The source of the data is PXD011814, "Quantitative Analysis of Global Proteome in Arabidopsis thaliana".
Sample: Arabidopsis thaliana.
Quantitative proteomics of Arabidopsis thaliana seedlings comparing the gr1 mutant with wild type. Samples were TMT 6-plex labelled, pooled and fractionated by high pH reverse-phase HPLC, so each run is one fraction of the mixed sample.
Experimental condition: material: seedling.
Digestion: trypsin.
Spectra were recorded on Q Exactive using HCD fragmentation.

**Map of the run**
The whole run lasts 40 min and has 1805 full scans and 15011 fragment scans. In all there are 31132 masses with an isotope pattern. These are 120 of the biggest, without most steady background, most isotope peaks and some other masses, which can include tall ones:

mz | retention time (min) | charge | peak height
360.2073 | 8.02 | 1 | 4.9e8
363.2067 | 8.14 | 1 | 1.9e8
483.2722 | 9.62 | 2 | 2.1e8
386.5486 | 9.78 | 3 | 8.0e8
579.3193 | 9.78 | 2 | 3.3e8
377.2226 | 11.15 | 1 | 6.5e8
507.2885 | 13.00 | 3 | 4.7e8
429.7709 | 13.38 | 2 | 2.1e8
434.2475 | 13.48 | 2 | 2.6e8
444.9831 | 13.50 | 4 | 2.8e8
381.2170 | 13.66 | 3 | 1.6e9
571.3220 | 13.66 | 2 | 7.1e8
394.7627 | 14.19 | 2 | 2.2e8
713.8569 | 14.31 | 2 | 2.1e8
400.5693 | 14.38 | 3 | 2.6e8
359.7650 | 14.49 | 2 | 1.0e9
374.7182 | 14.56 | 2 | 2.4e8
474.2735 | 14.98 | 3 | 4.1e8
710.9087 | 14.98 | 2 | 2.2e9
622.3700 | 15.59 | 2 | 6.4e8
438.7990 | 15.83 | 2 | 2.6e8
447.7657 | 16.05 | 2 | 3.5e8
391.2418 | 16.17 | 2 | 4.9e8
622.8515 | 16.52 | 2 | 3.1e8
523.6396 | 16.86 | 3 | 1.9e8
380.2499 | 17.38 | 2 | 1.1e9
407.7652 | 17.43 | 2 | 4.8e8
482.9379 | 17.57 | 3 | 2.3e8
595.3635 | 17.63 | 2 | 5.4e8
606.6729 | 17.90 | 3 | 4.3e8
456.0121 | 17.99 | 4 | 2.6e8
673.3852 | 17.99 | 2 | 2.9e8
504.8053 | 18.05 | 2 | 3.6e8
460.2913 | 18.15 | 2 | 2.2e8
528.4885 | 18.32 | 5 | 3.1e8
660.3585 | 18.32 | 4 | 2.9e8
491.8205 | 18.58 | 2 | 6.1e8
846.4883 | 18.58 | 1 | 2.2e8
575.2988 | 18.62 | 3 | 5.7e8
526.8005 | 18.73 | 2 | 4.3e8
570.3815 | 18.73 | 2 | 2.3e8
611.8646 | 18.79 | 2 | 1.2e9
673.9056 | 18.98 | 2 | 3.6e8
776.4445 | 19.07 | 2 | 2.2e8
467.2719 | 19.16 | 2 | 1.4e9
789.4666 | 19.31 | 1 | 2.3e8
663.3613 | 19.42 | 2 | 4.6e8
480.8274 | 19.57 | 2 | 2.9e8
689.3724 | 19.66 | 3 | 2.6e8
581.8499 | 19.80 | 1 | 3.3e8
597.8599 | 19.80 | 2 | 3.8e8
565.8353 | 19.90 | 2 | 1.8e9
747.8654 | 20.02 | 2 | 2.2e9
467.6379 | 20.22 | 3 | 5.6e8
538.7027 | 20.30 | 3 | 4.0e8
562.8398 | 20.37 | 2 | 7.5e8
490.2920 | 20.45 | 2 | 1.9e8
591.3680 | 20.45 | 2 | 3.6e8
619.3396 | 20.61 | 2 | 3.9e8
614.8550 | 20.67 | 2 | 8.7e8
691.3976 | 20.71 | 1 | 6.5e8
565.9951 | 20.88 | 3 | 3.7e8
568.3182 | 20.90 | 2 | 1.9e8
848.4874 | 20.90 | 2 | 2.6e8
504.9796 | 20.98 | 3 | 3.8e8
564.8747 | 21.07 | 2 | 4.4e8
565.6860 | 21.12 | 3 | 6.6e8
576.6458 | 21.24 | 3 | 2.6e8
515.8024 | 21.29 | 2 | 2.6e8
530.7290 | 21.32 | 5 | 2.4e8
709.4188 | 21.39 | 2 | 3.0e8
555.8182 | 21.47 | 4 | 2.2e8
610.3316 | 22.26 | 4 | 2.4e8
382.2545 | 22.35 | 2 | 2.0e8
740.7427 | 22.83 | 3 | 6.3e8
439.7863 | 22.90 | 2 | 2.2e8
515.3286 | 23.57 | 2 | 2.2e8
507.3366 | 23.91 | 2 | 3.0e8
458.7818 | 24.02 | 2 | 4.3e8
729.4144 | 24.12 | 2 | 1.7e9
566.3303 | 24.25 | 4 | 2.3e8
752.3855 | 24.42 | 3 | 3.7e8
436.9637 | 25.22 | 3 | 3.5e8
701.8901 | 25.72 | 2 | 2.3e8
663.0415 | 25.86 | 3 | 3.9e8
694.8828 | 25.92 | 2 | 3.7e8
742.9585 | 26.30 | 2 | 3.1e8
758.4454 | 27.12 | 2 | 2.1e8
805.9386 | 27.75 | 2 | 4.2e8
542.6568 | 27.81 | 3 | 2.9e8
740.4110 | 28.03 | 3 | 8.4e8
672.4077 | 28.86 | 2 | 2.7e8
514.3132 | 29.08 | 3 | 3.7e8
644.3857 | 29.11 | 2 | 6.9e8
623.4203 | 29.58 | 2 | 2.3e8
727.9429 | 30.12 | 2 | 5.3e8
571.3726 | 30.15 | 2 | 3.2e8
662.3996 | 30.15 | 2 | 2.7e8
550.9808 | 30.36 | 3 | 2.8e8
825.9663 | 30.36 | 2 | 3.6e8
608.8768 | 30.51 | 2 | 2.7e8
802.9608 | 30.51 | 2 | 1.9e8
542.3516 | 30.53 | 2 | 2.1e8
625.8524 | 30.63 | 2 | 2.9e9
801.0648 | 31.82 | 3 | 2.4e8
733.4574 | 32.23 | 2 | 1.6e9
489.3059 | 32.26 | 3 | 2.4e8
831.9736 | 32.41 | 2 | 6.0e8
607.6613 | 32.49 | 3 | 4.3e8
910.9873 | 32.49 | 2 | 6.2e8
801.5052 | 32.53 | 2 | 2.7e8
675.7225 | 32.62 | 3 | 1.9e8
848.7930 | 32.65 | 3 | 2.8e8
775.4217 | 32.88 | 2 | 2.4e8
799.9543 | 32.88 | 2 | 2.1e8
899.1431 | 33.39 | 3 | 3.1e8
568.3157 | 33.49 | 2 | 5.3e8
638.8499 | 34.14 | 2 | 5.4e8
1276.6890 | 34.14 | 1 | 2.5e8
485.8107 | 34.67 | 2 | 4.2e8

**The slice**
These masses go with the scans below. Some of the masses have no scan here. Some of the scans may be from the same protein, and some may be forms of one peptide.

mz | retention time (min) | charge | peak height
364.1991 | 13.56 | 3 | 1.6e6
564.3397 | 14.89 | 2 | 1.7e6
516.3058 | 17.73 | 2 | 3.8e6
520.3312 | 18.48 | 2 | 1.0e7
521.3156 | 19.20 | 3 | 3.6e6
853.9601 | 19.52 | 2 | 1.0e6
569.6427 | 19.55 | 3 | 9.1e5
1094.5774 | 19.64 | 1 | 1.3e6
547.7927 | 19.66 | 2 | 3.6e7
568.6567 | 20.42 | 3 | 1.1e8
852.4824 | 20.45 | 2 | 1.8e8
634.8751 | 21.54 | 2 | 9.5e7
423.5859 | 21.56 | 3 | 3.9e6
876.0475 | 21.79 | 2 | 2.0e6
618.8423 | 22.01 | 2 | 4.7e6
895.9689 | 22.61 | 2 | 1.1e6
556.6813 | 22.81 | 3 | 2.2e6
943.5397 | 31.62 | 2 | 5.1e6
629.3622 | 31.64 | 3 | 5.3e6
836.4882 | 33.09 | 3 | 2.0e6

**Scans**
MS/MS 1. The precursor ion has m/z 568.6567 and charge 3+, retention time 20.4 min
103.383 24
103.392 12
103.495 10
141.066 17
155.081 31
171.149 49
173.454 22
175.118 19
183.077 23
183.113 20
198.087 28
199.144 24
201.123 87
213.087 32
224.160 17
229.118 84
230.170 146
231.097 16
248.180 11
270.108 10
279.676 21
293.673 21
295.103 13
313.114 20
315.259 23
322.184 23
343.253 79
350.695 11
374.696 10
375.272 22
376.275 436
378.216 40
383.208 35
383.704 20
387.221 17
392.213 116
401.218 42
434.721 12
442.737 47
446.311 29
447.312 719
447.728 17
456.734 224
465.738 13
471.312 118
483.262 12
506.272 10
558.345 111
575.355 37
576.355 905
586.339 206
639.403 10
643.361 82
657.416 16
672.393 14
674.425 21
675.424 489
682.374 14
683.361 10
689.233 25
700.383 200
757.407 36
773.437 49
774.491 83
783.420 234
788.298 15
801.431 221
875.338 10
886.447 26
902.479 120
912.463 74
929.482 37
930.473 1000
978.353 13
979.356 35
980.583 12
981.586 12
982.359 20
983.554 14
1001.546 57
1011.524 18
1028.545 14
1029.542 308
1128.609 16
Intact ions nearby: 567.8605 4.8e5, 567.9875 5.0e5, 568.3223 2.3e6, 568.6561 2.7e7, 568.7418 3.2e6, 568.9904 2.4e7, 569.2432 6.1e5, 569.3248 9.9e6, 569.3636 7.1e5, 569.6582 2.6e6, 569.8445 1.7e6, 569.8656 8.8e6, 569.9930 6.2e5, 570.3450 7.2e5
Likeliest peptide: [TMT6plex]-IQN[Deamidated]GGTEVVEAK[TMT6plex]
Match confidence: 99%
Fragment matches:
b7 930.473
y3 576.355
y2 447.312
y4 675.424
y1 376.275
b8 1029.542
b6-H2O 783.420
b6 801.431
b3 586.339
b5 700.383
tag ion 230.170
a7 902.479
b2 471.312
a3 558.345
int EV-CO 201.123
int EV 229.118
y5 774.491
b4 643.361
b1 343.253
b7-H2O 912.463
a8 1001.546
a6 773.437
int VV-CO 171.149
int TE-H2O 213.087
int VV 199.144
a1 315.259
y3-H2O²⁺ 279.676
b8-H2O 1011.524
y2²⁺ 224.160
b9 1128.609
int TE 231.097
y4-H2O 657.416
b5-H2O 682.374
b5-NH3 683.361

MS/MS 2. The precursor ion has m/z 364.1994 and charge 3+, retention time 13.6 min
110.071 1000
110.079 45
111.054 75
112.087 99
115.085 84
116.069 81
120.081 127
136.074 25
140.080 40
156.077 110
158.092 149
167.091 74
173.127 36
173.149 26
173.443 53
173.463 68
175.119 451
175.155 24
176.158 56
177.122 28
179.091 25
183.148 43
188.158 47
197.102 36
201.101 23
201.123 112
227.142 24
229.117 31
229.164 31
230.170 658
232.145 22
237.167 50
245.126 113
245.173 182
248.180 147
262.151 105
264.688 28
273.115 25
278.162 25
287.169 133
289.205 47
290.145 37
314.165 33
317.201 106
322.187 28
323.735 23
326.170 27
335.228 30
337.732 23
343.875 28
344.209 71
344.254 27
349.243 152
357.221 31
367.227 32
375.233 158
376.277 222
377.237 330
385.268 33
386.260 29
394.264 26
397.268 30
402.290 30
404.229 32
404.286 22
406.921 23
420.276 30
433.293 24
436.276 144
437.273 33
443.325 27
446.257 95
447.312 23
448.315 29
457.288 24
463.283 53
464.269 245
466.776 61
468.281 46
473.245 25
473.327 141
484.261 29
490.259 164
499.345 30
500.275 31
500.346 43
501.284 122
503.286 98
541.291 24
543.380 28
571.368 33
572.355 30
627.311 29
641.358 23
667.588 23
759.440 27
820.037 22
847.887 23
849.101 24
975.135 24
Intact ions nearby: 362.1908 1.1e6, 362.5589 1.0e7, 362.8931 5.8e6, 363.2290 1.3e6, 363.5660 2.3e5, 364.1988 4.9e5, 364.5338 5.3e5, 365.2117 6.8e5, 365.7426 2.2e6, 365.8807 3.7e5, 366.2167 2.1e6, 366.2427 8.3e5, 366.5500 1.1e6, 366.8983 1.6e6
Likeliest peptide: [TMT6plex]-FSHDISR
Match confidence: 85%
Other possibilities: something unlisted (prob. 15%)
Fragment matches:
immonium H 110.071
tag ion 230.170
y1 175.119
b1 377.237
b2 464.269
y4 490.259
y3 375.233
a1 349.243
y1-NH3 158.092
a2 436.276
immonium F 120.081
y2-NH3 245.126
int IS 201.123
y2 262.151
immonium R-NH3 112.087
b2-H2O 446.257
int IS-CO 173.127
y5²⁺ 314.165
int DI 229.117
y3-H2O 357.221
y5 627.311

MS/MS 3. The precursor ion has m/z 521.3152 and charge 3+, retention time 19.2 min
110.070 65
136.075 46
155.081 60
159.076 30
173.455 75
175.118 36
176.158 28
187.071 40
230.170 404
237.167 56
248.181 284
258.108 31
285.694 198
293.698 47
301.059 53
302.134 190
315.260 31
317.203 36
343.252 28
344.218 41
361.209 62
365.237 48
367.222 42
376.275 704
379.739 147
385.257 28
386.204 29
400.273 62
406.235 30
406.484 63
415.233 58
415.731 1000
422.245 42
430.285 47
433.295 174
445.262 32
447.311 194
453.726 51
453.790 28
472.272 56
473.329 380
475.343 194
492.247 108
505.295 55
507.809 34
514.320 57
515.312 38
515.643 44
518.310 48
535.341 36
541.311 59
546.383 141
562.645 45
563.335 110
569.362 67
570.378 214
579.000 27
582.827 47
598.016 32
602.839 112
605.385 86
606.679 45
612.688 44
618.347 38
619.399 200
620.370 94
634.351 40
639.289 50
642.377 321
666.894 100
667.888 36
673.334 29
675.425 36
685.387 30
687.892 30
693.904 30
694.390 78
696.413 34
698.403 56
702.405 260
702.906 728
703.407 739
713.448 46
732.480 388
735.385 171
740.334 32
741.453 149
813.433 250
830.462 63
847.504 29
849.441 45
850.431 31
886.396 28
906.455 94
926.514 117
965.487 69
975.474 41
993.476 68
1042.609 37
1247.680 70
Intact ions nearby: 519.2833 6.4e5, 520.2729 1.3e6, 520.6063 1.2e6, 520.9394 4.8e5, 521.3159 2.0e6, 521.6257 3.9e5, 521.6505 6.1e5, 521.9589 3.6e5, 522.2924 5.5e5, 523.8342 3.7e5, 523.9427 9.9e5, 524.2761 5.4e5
Likeliest peptide: [TMT6plex]-SIREDIVSGK[TMT6plex]
Match confidence: 99%
Fragment matches:
b5²⁺ 415.731
y1 376.275
tag ion 230.170
y5 732.480
b5-NH3 813.433
y4 619.399
y2 433.295
b6-NH3 926.514
b3-NH3 569.362
b5 830.462
b6²⁺ 472.272
b4-NH3 698.403
b2 430.285
b3²⁺ 293.698
precursor-NH3³⁺ 515.643
precursor-H2O³⁺ 515.312
b7 1042.609
b1 317.203
y6 847.504
Likely also present: [TMT6plex]-MM[Oxidation]MTSGEAVK[TMT6plex]/3 at m/z 520.27, with y2 475.343, y3 546.383, b3 639.289, y4 675.425, b4 740.334

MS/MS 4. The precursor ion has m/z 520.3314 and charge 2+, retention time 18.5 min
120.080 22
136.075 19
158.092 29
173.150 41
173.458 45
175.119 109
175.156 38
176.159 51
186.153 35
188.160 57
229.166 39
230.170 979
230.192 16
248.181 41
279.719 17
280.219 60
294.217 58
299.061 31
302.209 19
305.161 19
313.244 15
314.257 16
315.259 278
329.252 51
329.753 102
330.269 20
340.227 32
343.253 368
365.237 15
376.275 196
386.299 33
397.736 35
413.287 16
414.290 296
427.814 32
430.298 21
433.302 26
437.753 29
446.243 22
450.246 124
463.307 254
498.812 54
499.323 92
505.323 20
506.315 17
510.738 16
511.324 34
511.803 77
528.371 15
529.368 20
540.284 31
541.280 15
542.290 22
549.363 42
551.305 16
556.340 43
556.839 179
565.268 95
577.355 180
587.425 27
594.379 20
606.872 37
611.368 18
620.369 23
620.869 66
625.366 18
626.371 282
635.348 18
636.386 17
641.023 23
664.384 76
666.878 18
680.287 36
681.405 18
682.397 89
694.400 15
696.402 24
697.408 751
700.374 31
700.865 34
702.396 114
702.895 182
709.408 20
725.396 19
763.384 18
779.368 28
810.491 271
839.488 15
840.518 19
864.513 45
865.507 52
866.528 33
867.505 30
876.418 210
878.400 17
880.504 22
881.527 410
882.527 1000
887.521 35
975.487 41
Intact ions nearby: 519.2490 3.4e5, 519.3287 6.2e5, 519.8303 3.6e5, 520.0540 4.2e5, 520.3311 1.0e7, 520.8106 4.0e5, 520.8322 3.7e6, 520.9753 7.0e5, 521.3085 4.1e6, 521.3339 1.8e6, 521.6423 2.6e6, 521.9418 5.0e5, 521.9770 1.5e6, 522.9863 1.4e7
Likeliest peptide: no reliable match

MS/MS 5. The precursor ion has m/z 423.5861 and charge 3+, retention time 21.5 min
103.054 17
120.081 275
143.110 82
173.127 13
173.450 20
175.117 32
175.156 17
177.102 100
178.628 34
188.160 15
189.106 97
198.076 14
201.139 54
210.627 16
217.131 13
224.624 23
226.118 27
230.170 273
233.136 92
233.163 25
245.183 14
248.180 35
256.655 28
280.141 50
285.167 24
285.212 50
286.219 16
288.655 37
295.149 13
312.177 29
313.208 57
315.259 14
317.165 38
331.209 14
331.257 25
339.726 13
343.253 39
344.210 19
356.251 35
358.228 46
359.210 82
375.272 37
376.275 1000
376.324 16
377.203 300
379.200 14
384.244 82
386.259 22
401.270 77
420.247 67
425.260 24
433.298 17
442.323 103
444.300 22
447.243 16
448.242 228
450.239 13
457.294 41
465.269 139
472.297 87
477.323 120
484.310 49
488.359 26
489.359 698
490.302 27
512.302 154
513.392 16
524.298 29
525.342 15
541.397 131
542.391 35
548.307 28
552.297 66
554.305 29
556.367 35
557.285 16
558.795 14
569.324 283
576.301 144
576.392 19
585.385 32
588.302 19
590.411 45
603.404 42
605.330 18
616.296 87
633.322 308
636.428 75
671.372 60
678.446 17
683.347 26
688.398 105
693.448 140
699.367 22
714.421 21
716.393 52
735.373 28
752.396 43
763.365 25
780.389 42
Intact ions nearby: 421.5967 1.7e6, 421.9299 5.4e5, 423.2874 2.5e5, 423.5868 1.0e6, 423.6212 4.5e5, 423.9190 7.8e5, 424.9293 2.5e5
Likeliest peptide: [TMT6plex]-M[Oxidation]AQGFLK[TMT6plex]
Match confidence: 99%
Fragment matches:
y1 376.275
y2 489.359
b4 633.322
b1 377.203
b4-CH4SO 569.324
immonium F 120.081
tag ion 230.170
b2 448.242
b3-CH4SO 512.302
b3 576.301
y4 693.448
b4-NH3 616.296
b2-CH4SO 384.244
y3 636.428
a2 420.247
b5-CH4SO 716.393
a5 752.396
b5 780.389
a3 548.307
b5-NH3 763.365
a4 605.330
y2²⁺ 245.183

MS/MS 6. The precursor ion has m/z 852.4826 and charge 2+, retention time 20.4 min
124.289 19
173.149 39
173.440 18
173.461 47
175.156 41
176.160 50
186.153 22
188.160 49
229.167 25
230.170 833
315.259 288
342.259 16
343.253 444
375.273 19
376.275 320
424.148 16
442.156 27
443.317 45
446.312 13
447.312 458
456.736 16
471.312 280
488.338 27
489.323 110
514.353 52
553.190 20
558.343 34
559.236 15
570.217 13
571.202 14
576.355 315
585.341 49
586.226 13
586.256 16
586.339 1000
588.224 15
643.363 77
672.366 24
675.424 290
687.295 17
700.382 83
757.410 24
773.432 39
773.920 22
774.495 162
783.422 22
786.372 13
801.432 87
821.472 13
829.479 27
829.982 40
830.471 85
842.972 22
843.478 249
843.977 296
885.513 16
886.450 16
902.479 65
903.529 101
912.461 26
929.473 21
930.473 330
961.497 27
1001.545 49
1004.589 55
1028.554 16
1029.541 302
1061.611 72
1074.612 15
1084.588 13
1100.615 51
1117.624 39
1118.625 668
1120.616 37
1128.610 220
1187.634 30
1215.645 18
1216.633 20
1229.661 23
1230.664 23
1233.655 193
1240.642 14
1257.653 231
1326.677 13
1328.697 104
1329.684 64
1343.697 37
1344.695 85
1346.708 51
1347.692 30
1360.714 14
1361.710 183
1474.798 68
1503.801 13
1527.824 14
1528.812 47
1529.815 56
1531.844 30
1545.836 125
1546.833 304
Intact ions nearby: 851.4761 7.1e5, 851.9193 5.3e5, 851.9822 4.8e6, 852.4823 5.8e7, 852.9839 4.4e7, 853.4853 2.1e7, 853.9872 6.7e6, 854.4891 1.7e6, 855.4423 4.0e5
Same neutral mass as scan 1, in a different charge state and at about the same time. Recurring here: that scan's b7, b8, b9, y1, y2, y3, y4 and y5.
Likeliest peptide: [TMT6plex]-IQN[Deamidated]GGTEVVEAK[TMT6plex]
Match confidence: 99%
Fragment matches:
b3 586.339
tag ion 230.170
y9 1118.625
y2 447.312
b1 343.253
b7 930.473
y1 376.275
y3 576.355
b8 1029.541
precursor-NH3²⁺ 843.977
y4 675.424
a1 315.259
b2 471.312
precursor-H2O²⁺ 843.478
b10 1257.653
b9 1128.610
y10 1233.655
y11 1361.710
y5 774.495
b11 1328.697
y6 903.529
b6 801.432
y11-NH3 1344.695
b5 700.382
b4 643.363
y8 1061.611
a7 902.479
y7 1004.589
y9-H2O 1100.615
a8 1001.545
a2 443.317
a6 773.432
y11-H2O 1343.697
a3 558.343
b7-H2O 912.461
a10 M+1 1230.664
a10 1229.661
b6-H2O 783.422
y10-NH3 1216.633
y10-H2O 1215.645

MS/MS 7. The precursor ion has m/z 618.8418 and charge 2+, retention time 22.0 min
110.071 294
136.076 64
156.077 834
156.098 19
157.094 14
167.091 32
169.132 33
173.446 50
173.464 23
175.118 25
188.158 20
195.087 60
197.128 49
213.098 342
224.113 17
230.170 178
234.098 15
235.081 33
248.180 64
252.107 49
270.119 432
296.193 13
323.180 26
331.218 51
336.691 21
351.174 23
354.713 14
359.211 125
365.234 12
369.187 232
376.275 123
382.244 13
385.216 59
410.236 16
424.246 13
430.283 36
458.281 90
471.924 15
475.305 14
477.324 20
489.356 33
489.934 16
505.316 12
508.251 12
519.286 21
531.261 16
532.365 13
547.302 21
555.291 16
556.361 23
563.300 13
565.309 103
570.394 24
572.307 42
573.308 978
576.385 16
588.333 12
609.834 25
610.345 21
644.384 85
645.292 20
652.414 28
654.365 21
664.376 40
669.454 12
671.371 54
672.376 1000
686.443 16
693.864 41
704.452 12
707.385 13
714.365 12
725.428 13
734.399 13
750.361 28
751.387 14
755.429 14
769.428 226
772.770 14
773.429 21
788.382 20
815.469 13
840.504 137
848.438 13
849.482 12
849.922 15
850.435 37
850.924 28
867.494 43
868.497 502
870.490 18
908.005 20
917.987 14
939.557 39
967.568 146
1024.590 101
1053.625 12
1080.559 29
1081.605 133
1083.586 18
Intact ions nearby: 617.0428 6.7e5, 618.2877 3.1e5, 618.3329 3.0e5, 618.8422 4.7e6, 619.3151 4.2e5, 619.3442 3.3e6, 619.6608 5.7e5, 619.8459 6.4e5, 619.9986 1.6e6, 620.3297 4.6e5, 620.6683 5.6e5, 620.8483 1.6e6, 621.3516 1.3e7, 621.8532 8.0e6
Likeliest peptide: [TMT6plex]-EVDVPVVGGH
Match confidence: 99%
Fragment matches:
b4 672.376
b3 573.308
y1 156.077
b6 868.497
y3 270.119
y2 213.098
immonium H 110.071
y4 369.187
b5 769.428
tag ion 230.170
b7 967.568
a6 840.504
b9 1081.605
b1 359.211
y6 565.309
b8 1024.590
b2 458.281
a4 644.384
y2-H2O 195.087
a1 331.218
y3-H2O 252.107
int VP 197.128
y7 664.376
a2 430.283
int VP-CO 169.132
precursor-H2O²⁺ 609.834
b4-H2O 654.365
b3-H2O 555.291

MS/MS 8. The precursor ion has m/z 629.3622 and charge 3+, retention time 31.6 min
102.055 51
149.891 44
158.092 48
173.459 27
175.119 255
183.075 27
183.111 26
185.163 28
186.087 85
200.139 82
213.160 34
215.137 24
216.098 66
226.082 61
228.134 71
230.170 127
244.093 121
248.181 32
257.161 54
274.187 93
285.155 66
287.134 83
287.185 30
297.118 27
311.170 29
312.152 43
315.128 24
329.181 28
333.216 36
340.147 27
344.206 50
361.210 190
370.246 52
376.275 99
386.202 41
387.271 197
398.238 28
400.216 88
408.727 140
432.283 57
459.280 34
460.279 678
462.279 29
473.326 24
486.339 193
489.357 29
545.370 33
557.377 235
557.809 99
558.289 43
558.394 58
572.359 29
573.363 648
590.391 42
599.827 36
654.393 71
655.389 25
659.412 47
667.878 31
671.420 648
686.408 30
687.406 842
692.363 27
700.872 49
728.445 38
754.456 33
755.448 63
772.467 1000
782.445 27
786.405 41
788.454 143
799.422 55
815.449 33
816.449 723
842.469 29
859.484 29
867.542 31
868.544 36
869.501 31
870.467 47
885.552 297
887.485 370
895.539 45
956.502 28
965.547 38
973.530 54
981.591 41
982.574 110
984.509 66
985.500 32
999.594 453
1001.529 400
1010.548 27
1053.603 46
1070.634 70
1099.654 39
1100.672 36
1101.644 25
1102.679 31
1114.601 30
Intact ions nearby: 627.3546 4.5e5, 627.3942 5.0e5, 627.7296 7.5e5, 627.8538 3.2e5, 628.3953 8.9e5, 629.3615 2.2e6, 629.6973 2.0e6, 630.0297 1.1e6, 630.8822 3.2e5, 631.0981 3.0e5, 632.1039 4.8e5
Likeliest peptide: [TMT6plex]-MVLNEANLTNAVLVR
Match confidence: 99%
Fragment matches:
y7 772.467
b4 687.406
b5 816.449
b2 460.279
y6 671.420
b3 573.363
y9 999.594
b7 1001.529
b6 887.485
y8 885.552
y1 175.119
y5 557.377
y3 387.271
y4 486.339
b1 361.210
a5 788.454
tag ion 230.170
int NE 244.093
y9-NH3 982.574
y2 274.187
int ANLT 400.216
int AN 186.087
int TNA 287.134
int LN-CO 200.139
y6-NH3 654.393
int LN 228.134
y10 1070.634
int NAV 285.155
b7-NH3 984.509
int TN 216.098
y7-NH3 755.448
int NE-H2O 226.082
a2 432.283
b5-NH3 799.422
a7 973.530
y2-NH3 257.161
y3-NH3 370.246
immonium E 102.055
y1-NH3 158.092
a4 659.412
y10-NH3 1053.603
y9-H2O 981.591
int TNAV 386.202
a1 333.216
int VL 213.160
y7-H2O 754.456
a3 545.370
y8-H2O 867.542
int NLT-H2O 311.170
int NAVL 398.238
int VL-CO 185.163
int NLT 329.181
int NEA-H2O 297.118
int NEA 315.128
int LT 215.137

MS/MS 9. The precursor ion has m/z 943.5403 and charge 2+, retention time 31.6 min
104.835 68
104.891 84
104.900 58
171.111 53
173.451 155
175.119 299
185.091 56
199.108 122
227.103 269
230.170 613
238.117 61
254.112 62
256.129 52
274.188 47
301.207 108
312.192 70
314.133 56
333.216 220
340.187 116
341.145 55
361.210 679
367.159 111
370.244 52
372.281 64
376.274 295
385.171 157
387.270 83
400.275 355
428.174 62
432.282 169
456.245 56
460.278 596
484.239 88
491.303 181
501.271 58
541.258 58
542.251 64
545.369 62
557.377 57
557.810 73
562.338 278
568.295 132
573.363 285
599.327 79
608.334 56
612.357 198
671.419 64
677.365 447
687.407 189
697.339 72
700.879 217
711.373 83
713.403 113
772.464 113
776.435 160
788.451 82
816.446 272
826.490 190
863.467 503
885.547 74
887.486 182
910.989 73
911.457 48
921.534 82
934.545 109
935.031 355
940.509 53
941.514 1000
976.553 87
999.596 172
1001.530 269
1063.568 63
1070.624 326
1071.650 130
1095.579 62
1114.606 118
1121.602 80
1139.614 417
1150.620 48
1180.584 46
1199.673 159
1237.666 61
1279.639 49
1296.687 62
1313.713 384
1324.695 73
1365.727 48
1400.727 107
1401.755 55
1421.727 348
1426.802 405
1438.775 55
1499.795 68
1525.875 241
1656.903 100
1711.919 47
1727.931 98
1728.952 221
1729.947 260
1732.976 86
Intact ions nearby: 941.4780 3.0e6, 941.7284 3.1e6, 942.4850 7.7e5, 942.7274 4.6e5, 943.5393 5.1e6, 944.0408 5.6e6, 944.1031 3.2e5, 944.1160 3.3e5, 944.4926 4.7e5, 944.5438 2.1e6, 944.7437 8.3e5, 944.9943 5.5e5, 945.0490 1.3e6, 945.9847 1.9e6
The same neutral mass as scan 8, in a different charge state and at about the same time. Recurring here: scan 8's y2, y3, y5, y6, y7, y8, y9 and y10.
Likeliest peptide: [TMT6plex]-MVLNEANLTNAVLVR
Match confidence: 99%
Fragment matches:
b1 361.210
tag ion 230.170
b2 460.278
y13 1426.802
y12 1313.713
precursor-NH3²⁺ 935.031
y10 1070.624
y1 175.119
b3 573.363
b5 816.446
b7 1001.530
y14 1525.875
a1 333.216
b4 687.407
b6 887.486
y9 999.596
a2 432.282
y11 1199.673
b8 1114.606
y7 772.464
precursor-H2O²⁺ 934.545
b11 1400.727
y3 387.270
a5 788.451
y8 885.547
b12 1499.795
y6 671.419
y12-NH3 1296.687
a3 545.369
y5 557.377
int VLNE 456.245
y3-NH3 370.244
y2 274.188

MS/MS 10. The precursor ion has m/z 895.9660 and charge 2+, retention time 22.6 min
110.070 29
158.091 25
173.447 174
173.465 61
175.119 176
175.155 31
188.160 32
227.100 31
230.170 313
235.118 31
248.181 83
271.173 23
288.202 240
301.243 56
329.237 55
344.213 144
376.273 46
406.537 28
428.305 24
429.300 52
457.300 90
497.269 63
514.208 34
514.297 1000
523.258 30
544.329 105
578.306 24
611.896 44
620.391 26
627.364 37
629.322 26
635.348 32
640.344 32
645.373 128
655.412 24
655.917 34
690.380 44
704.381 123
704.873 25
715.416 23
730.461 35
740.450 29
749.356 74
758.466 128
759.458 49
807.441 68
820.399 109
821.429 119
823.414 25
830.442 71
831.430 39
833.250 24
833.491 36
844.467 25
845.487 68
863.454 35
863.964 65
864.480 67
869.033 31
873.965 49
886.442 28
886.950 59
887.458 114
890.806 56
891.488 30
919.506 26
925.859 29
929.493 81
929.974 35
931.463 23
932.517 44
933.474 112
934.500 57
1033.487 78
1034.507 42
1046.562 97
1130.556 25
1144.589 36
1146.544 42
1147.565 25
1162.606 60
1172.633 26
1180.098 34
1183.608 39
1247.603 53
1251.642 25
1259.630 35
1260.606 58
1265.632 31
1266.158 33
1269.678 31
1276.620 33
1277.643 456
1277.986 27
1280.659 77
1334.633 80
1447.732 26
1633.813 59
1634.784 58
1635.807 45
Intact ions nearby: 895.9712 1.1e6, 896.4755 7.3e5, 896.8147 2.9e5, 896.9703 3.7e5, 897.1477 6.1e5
Likeliest peptide: [TMT6plex]-NLSTISSTEDPELR
Match confidence: 99%
Fragment matches:
y4 514.297
b10 1277.643
tag ion 230.170
y2 288.202
y1 175.119
b1 344.213
b5 758.466
b4 645.373
precursor-NH3²⁺ 887.458
b3 544.329
b2 457.300
y12 1334.633
y9 1033.487
b6 845.487
y4-NH3 497.269
b9 1162.606
precursor-H2O²⁺ 886.950
b10-NH3 1260.606
y11 1247.603
a2 429.300
b7 932.517
y10 1146.544
b4-H2O 627.364
b9-H2O 1144.589
b10-H2O 1259.630
a5 730.461
int PE 227.100
b5-H2O 740.450
y5 629.322
y13 1447.732
y1-NH3 158.091
y2-NH3 271.173

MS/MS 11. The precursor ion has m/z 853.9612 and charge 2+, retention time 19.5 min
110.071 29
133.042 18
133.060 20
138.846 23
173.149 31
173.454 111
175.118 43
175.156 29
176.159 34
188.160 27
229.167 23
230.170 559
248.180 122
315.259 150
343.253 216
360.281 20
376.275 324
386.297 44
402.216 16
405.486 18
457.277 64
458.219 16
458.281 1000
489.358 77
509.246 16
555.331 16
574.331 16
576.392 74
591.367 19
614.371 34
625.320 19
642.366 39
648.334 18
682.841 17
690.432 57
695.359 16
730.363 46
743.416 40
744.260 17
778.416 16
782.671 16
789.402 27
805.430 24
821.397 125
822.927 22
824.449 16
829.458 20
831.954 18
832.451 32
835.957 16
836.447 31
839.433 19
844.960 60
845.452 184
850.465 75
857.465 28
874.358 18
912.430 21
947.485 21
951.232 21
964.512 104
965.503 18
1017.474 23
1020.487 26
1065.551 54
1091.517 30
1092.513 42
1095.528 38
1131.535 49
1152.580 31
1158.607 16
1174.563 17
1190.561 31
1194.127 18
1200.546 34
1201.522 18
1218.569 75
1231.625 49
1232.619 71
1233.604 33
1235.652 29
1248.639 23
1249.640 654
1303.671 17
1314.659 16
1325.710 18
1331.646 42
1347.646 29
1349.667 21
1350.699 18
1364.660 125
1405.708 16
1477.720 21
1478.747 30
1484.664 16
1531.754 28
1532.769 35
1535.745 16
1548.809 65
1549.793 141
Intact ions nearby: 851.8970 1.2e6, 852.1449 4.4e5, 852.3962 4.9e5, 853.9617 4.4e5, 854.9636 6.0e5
Likeliest peptide: [TMT6plex]-IDPSTNC[Carbamidomethyl]NSIK[TMT6plex]
Match confidence: 99%
Fragment matches:
b2 458.281
y9 1249.640
tag ion 230.170
y1 376.275
b1 343.253
precursor-NH3²⁺ 845.452
a1 315.259
y10 1364.660
y6 964.512
y2 489.358
y5 850.465
b9 1218.569
y3 576.392
y9-NH3 1232.619
precursor-H2O²⁺ 844.960
y4 690.432
y7 1065.551
b8 1131.535
y9-H2O 1231.625
b10 1331.646
b5 743.416
b4 642.366
a4 614.371
b9-H2O 1200.546
y5-H2O 832.451
y8 1152.580
a9 1190.561
y10-NH3 1347.646
b6 857.465
b7 1017.474
y6-NH3 947.485
a6 829.458
y9²⁺ 625.320
b6-H2O 839.433
immonium C(cam) 133.042
b9-NH3 1201.522
y10²⁺ 682.841
b3 555.331

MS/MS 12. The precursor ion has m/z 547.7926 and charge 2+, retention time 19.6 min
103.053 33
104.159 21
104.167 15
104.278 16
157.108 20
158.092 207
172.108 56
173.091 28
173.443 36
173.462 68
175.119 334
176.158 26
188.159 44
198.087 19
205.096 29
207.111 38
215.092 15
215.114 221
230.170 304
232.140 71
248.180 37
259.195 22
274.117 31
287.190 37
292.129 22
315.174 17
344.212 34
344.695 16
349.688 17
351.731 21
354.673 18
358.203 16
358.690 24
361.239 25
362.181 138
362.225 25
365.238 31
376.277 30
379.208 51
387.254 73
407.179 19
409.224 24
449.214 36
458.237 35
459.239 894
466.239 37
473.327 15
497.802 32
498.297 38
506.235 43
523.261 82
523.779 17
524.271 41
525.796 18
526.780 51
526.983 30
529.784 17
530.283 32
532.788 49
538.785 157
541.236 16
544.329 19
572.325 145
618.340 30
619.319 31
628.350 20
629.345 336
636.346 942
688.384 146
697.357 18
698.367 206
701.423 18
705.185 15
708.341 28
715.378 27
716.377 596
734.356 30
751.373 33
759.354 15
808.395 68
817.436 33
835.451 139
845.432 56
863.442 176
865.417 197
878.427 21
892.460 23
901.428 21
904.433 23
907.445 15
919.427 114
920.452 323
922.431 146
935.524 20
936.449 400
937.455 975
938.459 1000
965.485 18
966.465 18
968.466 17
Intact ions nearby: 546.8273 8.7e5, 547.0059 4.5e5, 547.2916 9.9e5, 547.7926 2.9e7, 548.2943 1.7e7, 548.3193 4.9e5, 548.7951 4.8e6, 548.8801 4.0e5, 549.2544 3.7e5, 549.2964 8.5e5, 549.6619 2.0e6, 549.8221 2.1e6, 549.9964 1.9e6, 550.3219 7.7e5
Likeliest peptide: [TMT6plex]-GGDLGSFGR
Match confidence: 99%
Fragment matches:
y6 636.346
b3 459.239
b6 716.377
b5 629.345
y1 175.119
tag ion 230.170
y2-NH3 215.114
y1-NH3 158.092
b6-H2O 698.367
b7 863.442
precursor-H2O²⁺ 538.785
a6 688.384
b4 572.325
a7 835.451
y3-NH3 362.181
y5 523.261
y2 232.140
y8 808.395
b7-H2O 845.432
y3 379.208
y5-NH3 506.235
b1 287.190
y4 466.239
y4-NH3 449.214
b2 344.212
y7 751.373
int GSF-H2O 274.117
y6-NH3 619.319
y6-H2O 618.340
int FG 205.096
int GSF 292.129
a1 259.195
y1-H2O 157.108
a4 544.329

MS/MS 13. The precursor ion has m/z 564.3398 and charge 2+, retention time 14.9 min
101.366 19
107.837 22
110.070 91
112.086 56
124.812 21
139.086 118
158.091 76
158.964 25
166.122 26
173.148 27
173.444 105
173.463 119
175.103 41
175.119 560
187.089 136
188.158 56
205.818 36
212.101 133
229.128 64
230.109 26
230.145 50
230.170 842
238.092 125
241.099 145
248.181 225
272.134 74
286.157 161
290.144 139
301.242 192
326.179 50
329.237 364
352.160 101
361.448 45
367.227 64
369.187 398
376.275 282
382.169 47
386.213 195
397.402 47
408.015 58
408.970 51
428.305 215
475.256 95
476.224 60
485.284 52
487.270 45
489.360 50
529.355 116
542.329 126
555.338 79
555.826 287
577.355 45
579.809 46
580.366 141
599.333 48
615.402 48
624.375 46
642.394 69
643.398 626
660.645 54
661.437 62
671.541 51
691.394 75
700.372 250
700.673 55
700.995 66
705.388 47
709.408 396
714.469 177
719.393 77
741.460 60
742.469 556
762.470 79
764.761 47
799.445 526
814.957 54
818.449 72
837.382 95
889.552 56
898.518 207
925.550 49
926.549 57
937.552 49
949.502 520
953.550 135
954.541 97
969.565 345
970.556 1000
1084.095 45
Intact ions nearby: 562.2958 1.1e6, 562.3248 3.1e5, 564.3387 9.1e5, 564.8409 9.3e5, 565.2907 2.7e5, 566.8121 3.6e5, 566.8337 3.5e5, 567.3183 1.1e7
Likeliest peptide: [TMT6plex]-VVTNVPNR
Match confidence: 99%
Fragment matches:
tag ion 230.170
b4 643.398
y1 175.119
b5 742.469
y7 799.445
y3-NH3 369.187
b1 329.237
precursor-NH3²⁺ 555.826
y6 700.372
b2 428.305
y3 386.213
a1 301.242
a5 714.469
b7 953.550
b3 529.355
precursor-H2O²⁺ 555.338
y1-NH3 158.091
y2-NH3 272.134
immonium R-NH3 112.086
y4 485.284
a4 615.402
y5 599.333

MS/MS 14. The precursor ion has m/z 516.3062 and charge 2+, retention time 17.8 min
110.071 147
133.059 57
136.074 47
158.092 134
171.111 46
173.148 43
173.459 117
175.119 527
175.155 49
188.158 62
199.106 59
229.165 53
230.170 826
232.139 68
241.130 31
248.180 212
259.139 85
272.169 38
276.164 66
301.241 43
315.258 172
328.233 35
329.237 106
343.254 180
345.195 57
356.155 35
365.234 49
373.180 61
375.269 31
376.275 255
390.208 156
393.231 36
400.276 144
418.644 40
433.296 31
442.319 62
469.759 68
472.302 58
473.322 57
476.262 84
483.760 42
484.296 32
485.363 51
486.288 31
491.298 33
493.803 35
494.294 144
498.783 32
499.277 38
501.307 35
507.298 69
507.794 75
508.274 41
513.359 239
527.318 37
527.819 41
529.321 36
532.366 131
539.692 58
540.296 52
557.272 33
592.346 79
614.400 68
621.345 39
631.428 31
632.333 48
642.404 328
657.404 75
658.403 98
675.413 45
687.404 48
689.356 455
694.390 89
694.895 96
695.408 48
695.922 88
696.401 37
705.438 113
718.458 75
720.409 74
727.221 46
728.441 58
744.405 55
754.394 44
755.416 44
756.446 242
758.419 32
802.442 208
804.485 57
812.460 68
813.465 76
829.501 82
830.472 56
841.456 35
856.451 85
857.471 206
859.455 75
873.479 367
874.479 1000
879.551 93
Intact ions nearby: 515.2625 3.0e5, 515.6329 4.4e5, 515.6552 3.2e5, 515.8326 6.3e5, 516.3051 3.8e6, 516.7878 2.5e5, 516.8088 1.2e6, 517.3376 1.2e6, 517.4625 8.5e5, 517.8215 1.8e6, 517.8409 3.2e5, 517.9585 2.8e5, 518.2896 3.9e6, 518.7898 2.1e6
Likeliest peptide: [TMT6plex]-IGLENTR
Match confidence: 98%
Fragment matches:
tag ion 230.170
y1 175.119
y6 689.356
b4 642.404
b5 756.446
b3 513.359
b1 343.254
a1 315.258
y3 390.208
b2 400.276
y1-NH3 158.092
y2-NH3 259.139
precursor-NH3²⁺ 507.794
precursor-H2O²⁺ 507.298
y2 276.164
y3-NH3 373.180
a3 485.363
y5 632.333

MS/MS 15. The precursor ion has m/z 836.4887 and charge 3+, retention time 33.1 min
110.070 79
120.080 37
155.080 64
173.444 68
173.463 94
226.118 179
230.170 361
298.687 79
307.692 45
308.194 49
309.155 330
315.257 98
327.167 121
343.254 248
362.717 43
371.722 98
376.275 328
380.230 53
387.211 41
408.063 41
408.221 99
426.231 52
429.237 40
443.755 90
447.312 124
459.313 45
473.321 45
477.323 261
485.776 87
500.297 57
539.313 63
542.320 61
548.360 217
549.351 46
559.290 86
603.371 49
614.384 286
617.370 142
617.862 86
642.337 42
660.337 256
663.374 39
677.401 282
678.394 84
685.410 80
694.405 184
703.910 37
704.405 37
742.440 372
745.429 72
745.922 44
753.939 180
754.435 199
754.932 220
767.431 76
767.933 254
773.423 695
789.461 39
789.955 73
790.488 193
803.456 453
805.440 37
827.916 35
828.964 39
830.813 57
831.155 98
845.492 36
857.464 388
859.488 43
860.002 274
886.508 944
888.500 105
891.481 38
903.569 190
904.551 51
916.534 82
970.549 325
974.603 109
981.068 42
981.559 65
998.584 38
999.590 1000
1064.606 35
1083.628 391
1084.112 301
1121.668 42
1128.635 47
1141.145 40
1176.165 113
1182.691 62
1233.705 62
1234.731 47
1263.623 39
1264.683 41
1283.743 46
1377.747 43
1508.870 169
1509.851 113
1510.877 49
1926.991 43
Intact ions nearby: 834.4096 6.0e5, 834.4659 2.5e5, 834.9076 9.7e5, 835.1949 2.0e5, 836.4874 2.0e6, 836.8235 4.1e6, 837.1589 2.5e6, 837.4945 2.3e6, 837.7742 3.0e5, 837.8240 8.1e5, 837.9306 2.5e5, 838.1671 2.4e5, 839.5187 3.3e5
Likeliest peptide: [TMT6plex]-EAETLLLPGATVLLDGAHTK[TMT6plex]
Match confidence: 99%
Fragment matches:
b7 999.590
b6 886.508
b5 773.423
y8 1083.628
y6 857.464
y5 742.440
tag ion 230.170
y1 376.275
y7 970.549
y3 614.384
y2 477.323
b4 660.337
y13²⁺ 754.932
int PGA 226.118
y13 1508.870
int PGAT 327.167
y5²⁺ 371.722
y7²⁺ 485.776
b3 559.290
y4 685.410
immonium H 110.070
y3-H2O²⁺ 298.687
a5 745.429
int PG 155.080
y9 1182.691
y8²⁺ 542.320
precursor-NH3³⁺ 830.813
int PGATV 426.231
y10 1283.743
y3²⁺ 307.692
y2-H2O 459.313
y13-H2O²⁺ 745.922
y5-H2O²⁺ 362.717
b4-H2O 642.337
y6²⁺ 429.237

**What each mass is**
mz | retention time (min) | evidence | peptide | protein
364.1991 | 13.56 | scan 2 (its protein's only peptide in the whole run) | [TMT6plex]-FSHDISR | BZIP domain-containing protein (A0A178WMD0) (rests on one peptide)
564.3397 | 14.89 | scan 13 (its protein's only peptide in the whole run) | [TMT6plex]-VVTNVPNR | At2g41900 (rests on one peptide)
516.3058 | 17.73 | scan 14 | [TMT6plex]-IGLENTR | DHFS
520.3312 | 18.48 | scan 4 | unassigned | -
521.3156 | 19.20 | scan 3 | [TMT6plex]-SIREDIVSGK[TMT6plex] | PIN1
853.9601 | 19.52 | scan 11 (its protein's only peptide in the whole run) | [TMT6plex]-IDPSTNC[Carbamidomethyl]NSIK[TMT6plex] | LTP10 (rests on one peptide)
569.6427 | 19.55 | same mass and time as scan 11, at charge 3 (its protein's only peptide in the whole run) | [TMT6plex]-IDPSTNC[Carbamidomethyl]NSIK[TMT6plex] | LTP10 (rests on one peptide)
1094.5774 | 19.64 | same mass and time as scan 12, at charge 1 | [TMT6plex]-GGDLGSFGR | PIN1
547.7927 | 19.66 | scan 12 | [TMT6plex]-GGDLGSFGR | PIN1
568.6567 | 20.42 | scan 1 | [TMT6plex]-IQN[Deamidated]GGTEVVEAK[TMT6plex] | PMDH2 (or a close relative)
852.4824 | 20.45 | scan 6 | [TMT6plex]-IQN[Deamidated]GGTEVVEAK[TMT6plex] | PMDH2 (or a close relative)
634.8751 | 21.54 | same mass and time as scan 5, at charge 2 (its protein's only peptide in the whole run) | [TMT6plex]-M[Oxidation]AQGFLK[TMT6plex] | At1g13930 (rests on one peptide)
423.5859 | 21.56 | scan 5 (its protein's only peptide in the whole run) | [TMT6plex]-M[Oxidation]AQGFLK[TMT6plex] | At1g13930 (rests on one peptide)
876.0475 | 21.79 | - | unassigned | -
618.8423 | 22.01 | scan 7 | [TMT6plex]-EVDVPVVGGH | PMDH2
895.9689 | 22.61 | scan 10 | [TMT6plex]-NLSTISSTEDPELR | DHFS
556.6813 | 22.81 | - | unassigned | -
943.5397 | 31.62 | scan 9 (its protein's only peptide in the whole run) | [TMT6plex]-MVLNEANLTNAVLVR | TL20.3 (rests on one peptide)
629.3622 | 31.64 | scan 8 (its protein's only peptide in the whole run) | [TMT6plex]-MVLNEANLTNAVLVR | TL20.3 (rests on one peptide)
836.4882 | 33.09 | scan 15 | [TMT6plex]-EAETLLLPGATVLLDGAHTK[TMT6plex] | DHFS

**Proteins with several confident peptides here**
- Scans 1, 6 and 7: 2 peptides of Malate dehydrogenase 2, peroxisomal (PMDH2, Q9ZP05). These scans cover residues 209-218 and 248-259 of its 354 residues. 1 of the peptides could also come from a close relative.
- Scans 3 and 12: 2 peptides of Peptidyl-prolyl cis-trans isomerase Pin1 (PIN1, Q9SL42). These scans cover residues 47-56 and 75-83 of its 119 residues.
- Scans 10, 14 and 15: 3 peptides of Dihydrofolate synthetase (DHFS, F4JYE9). These scans cover residues 33-46, 361-367 and 379-398 of its 530 residues.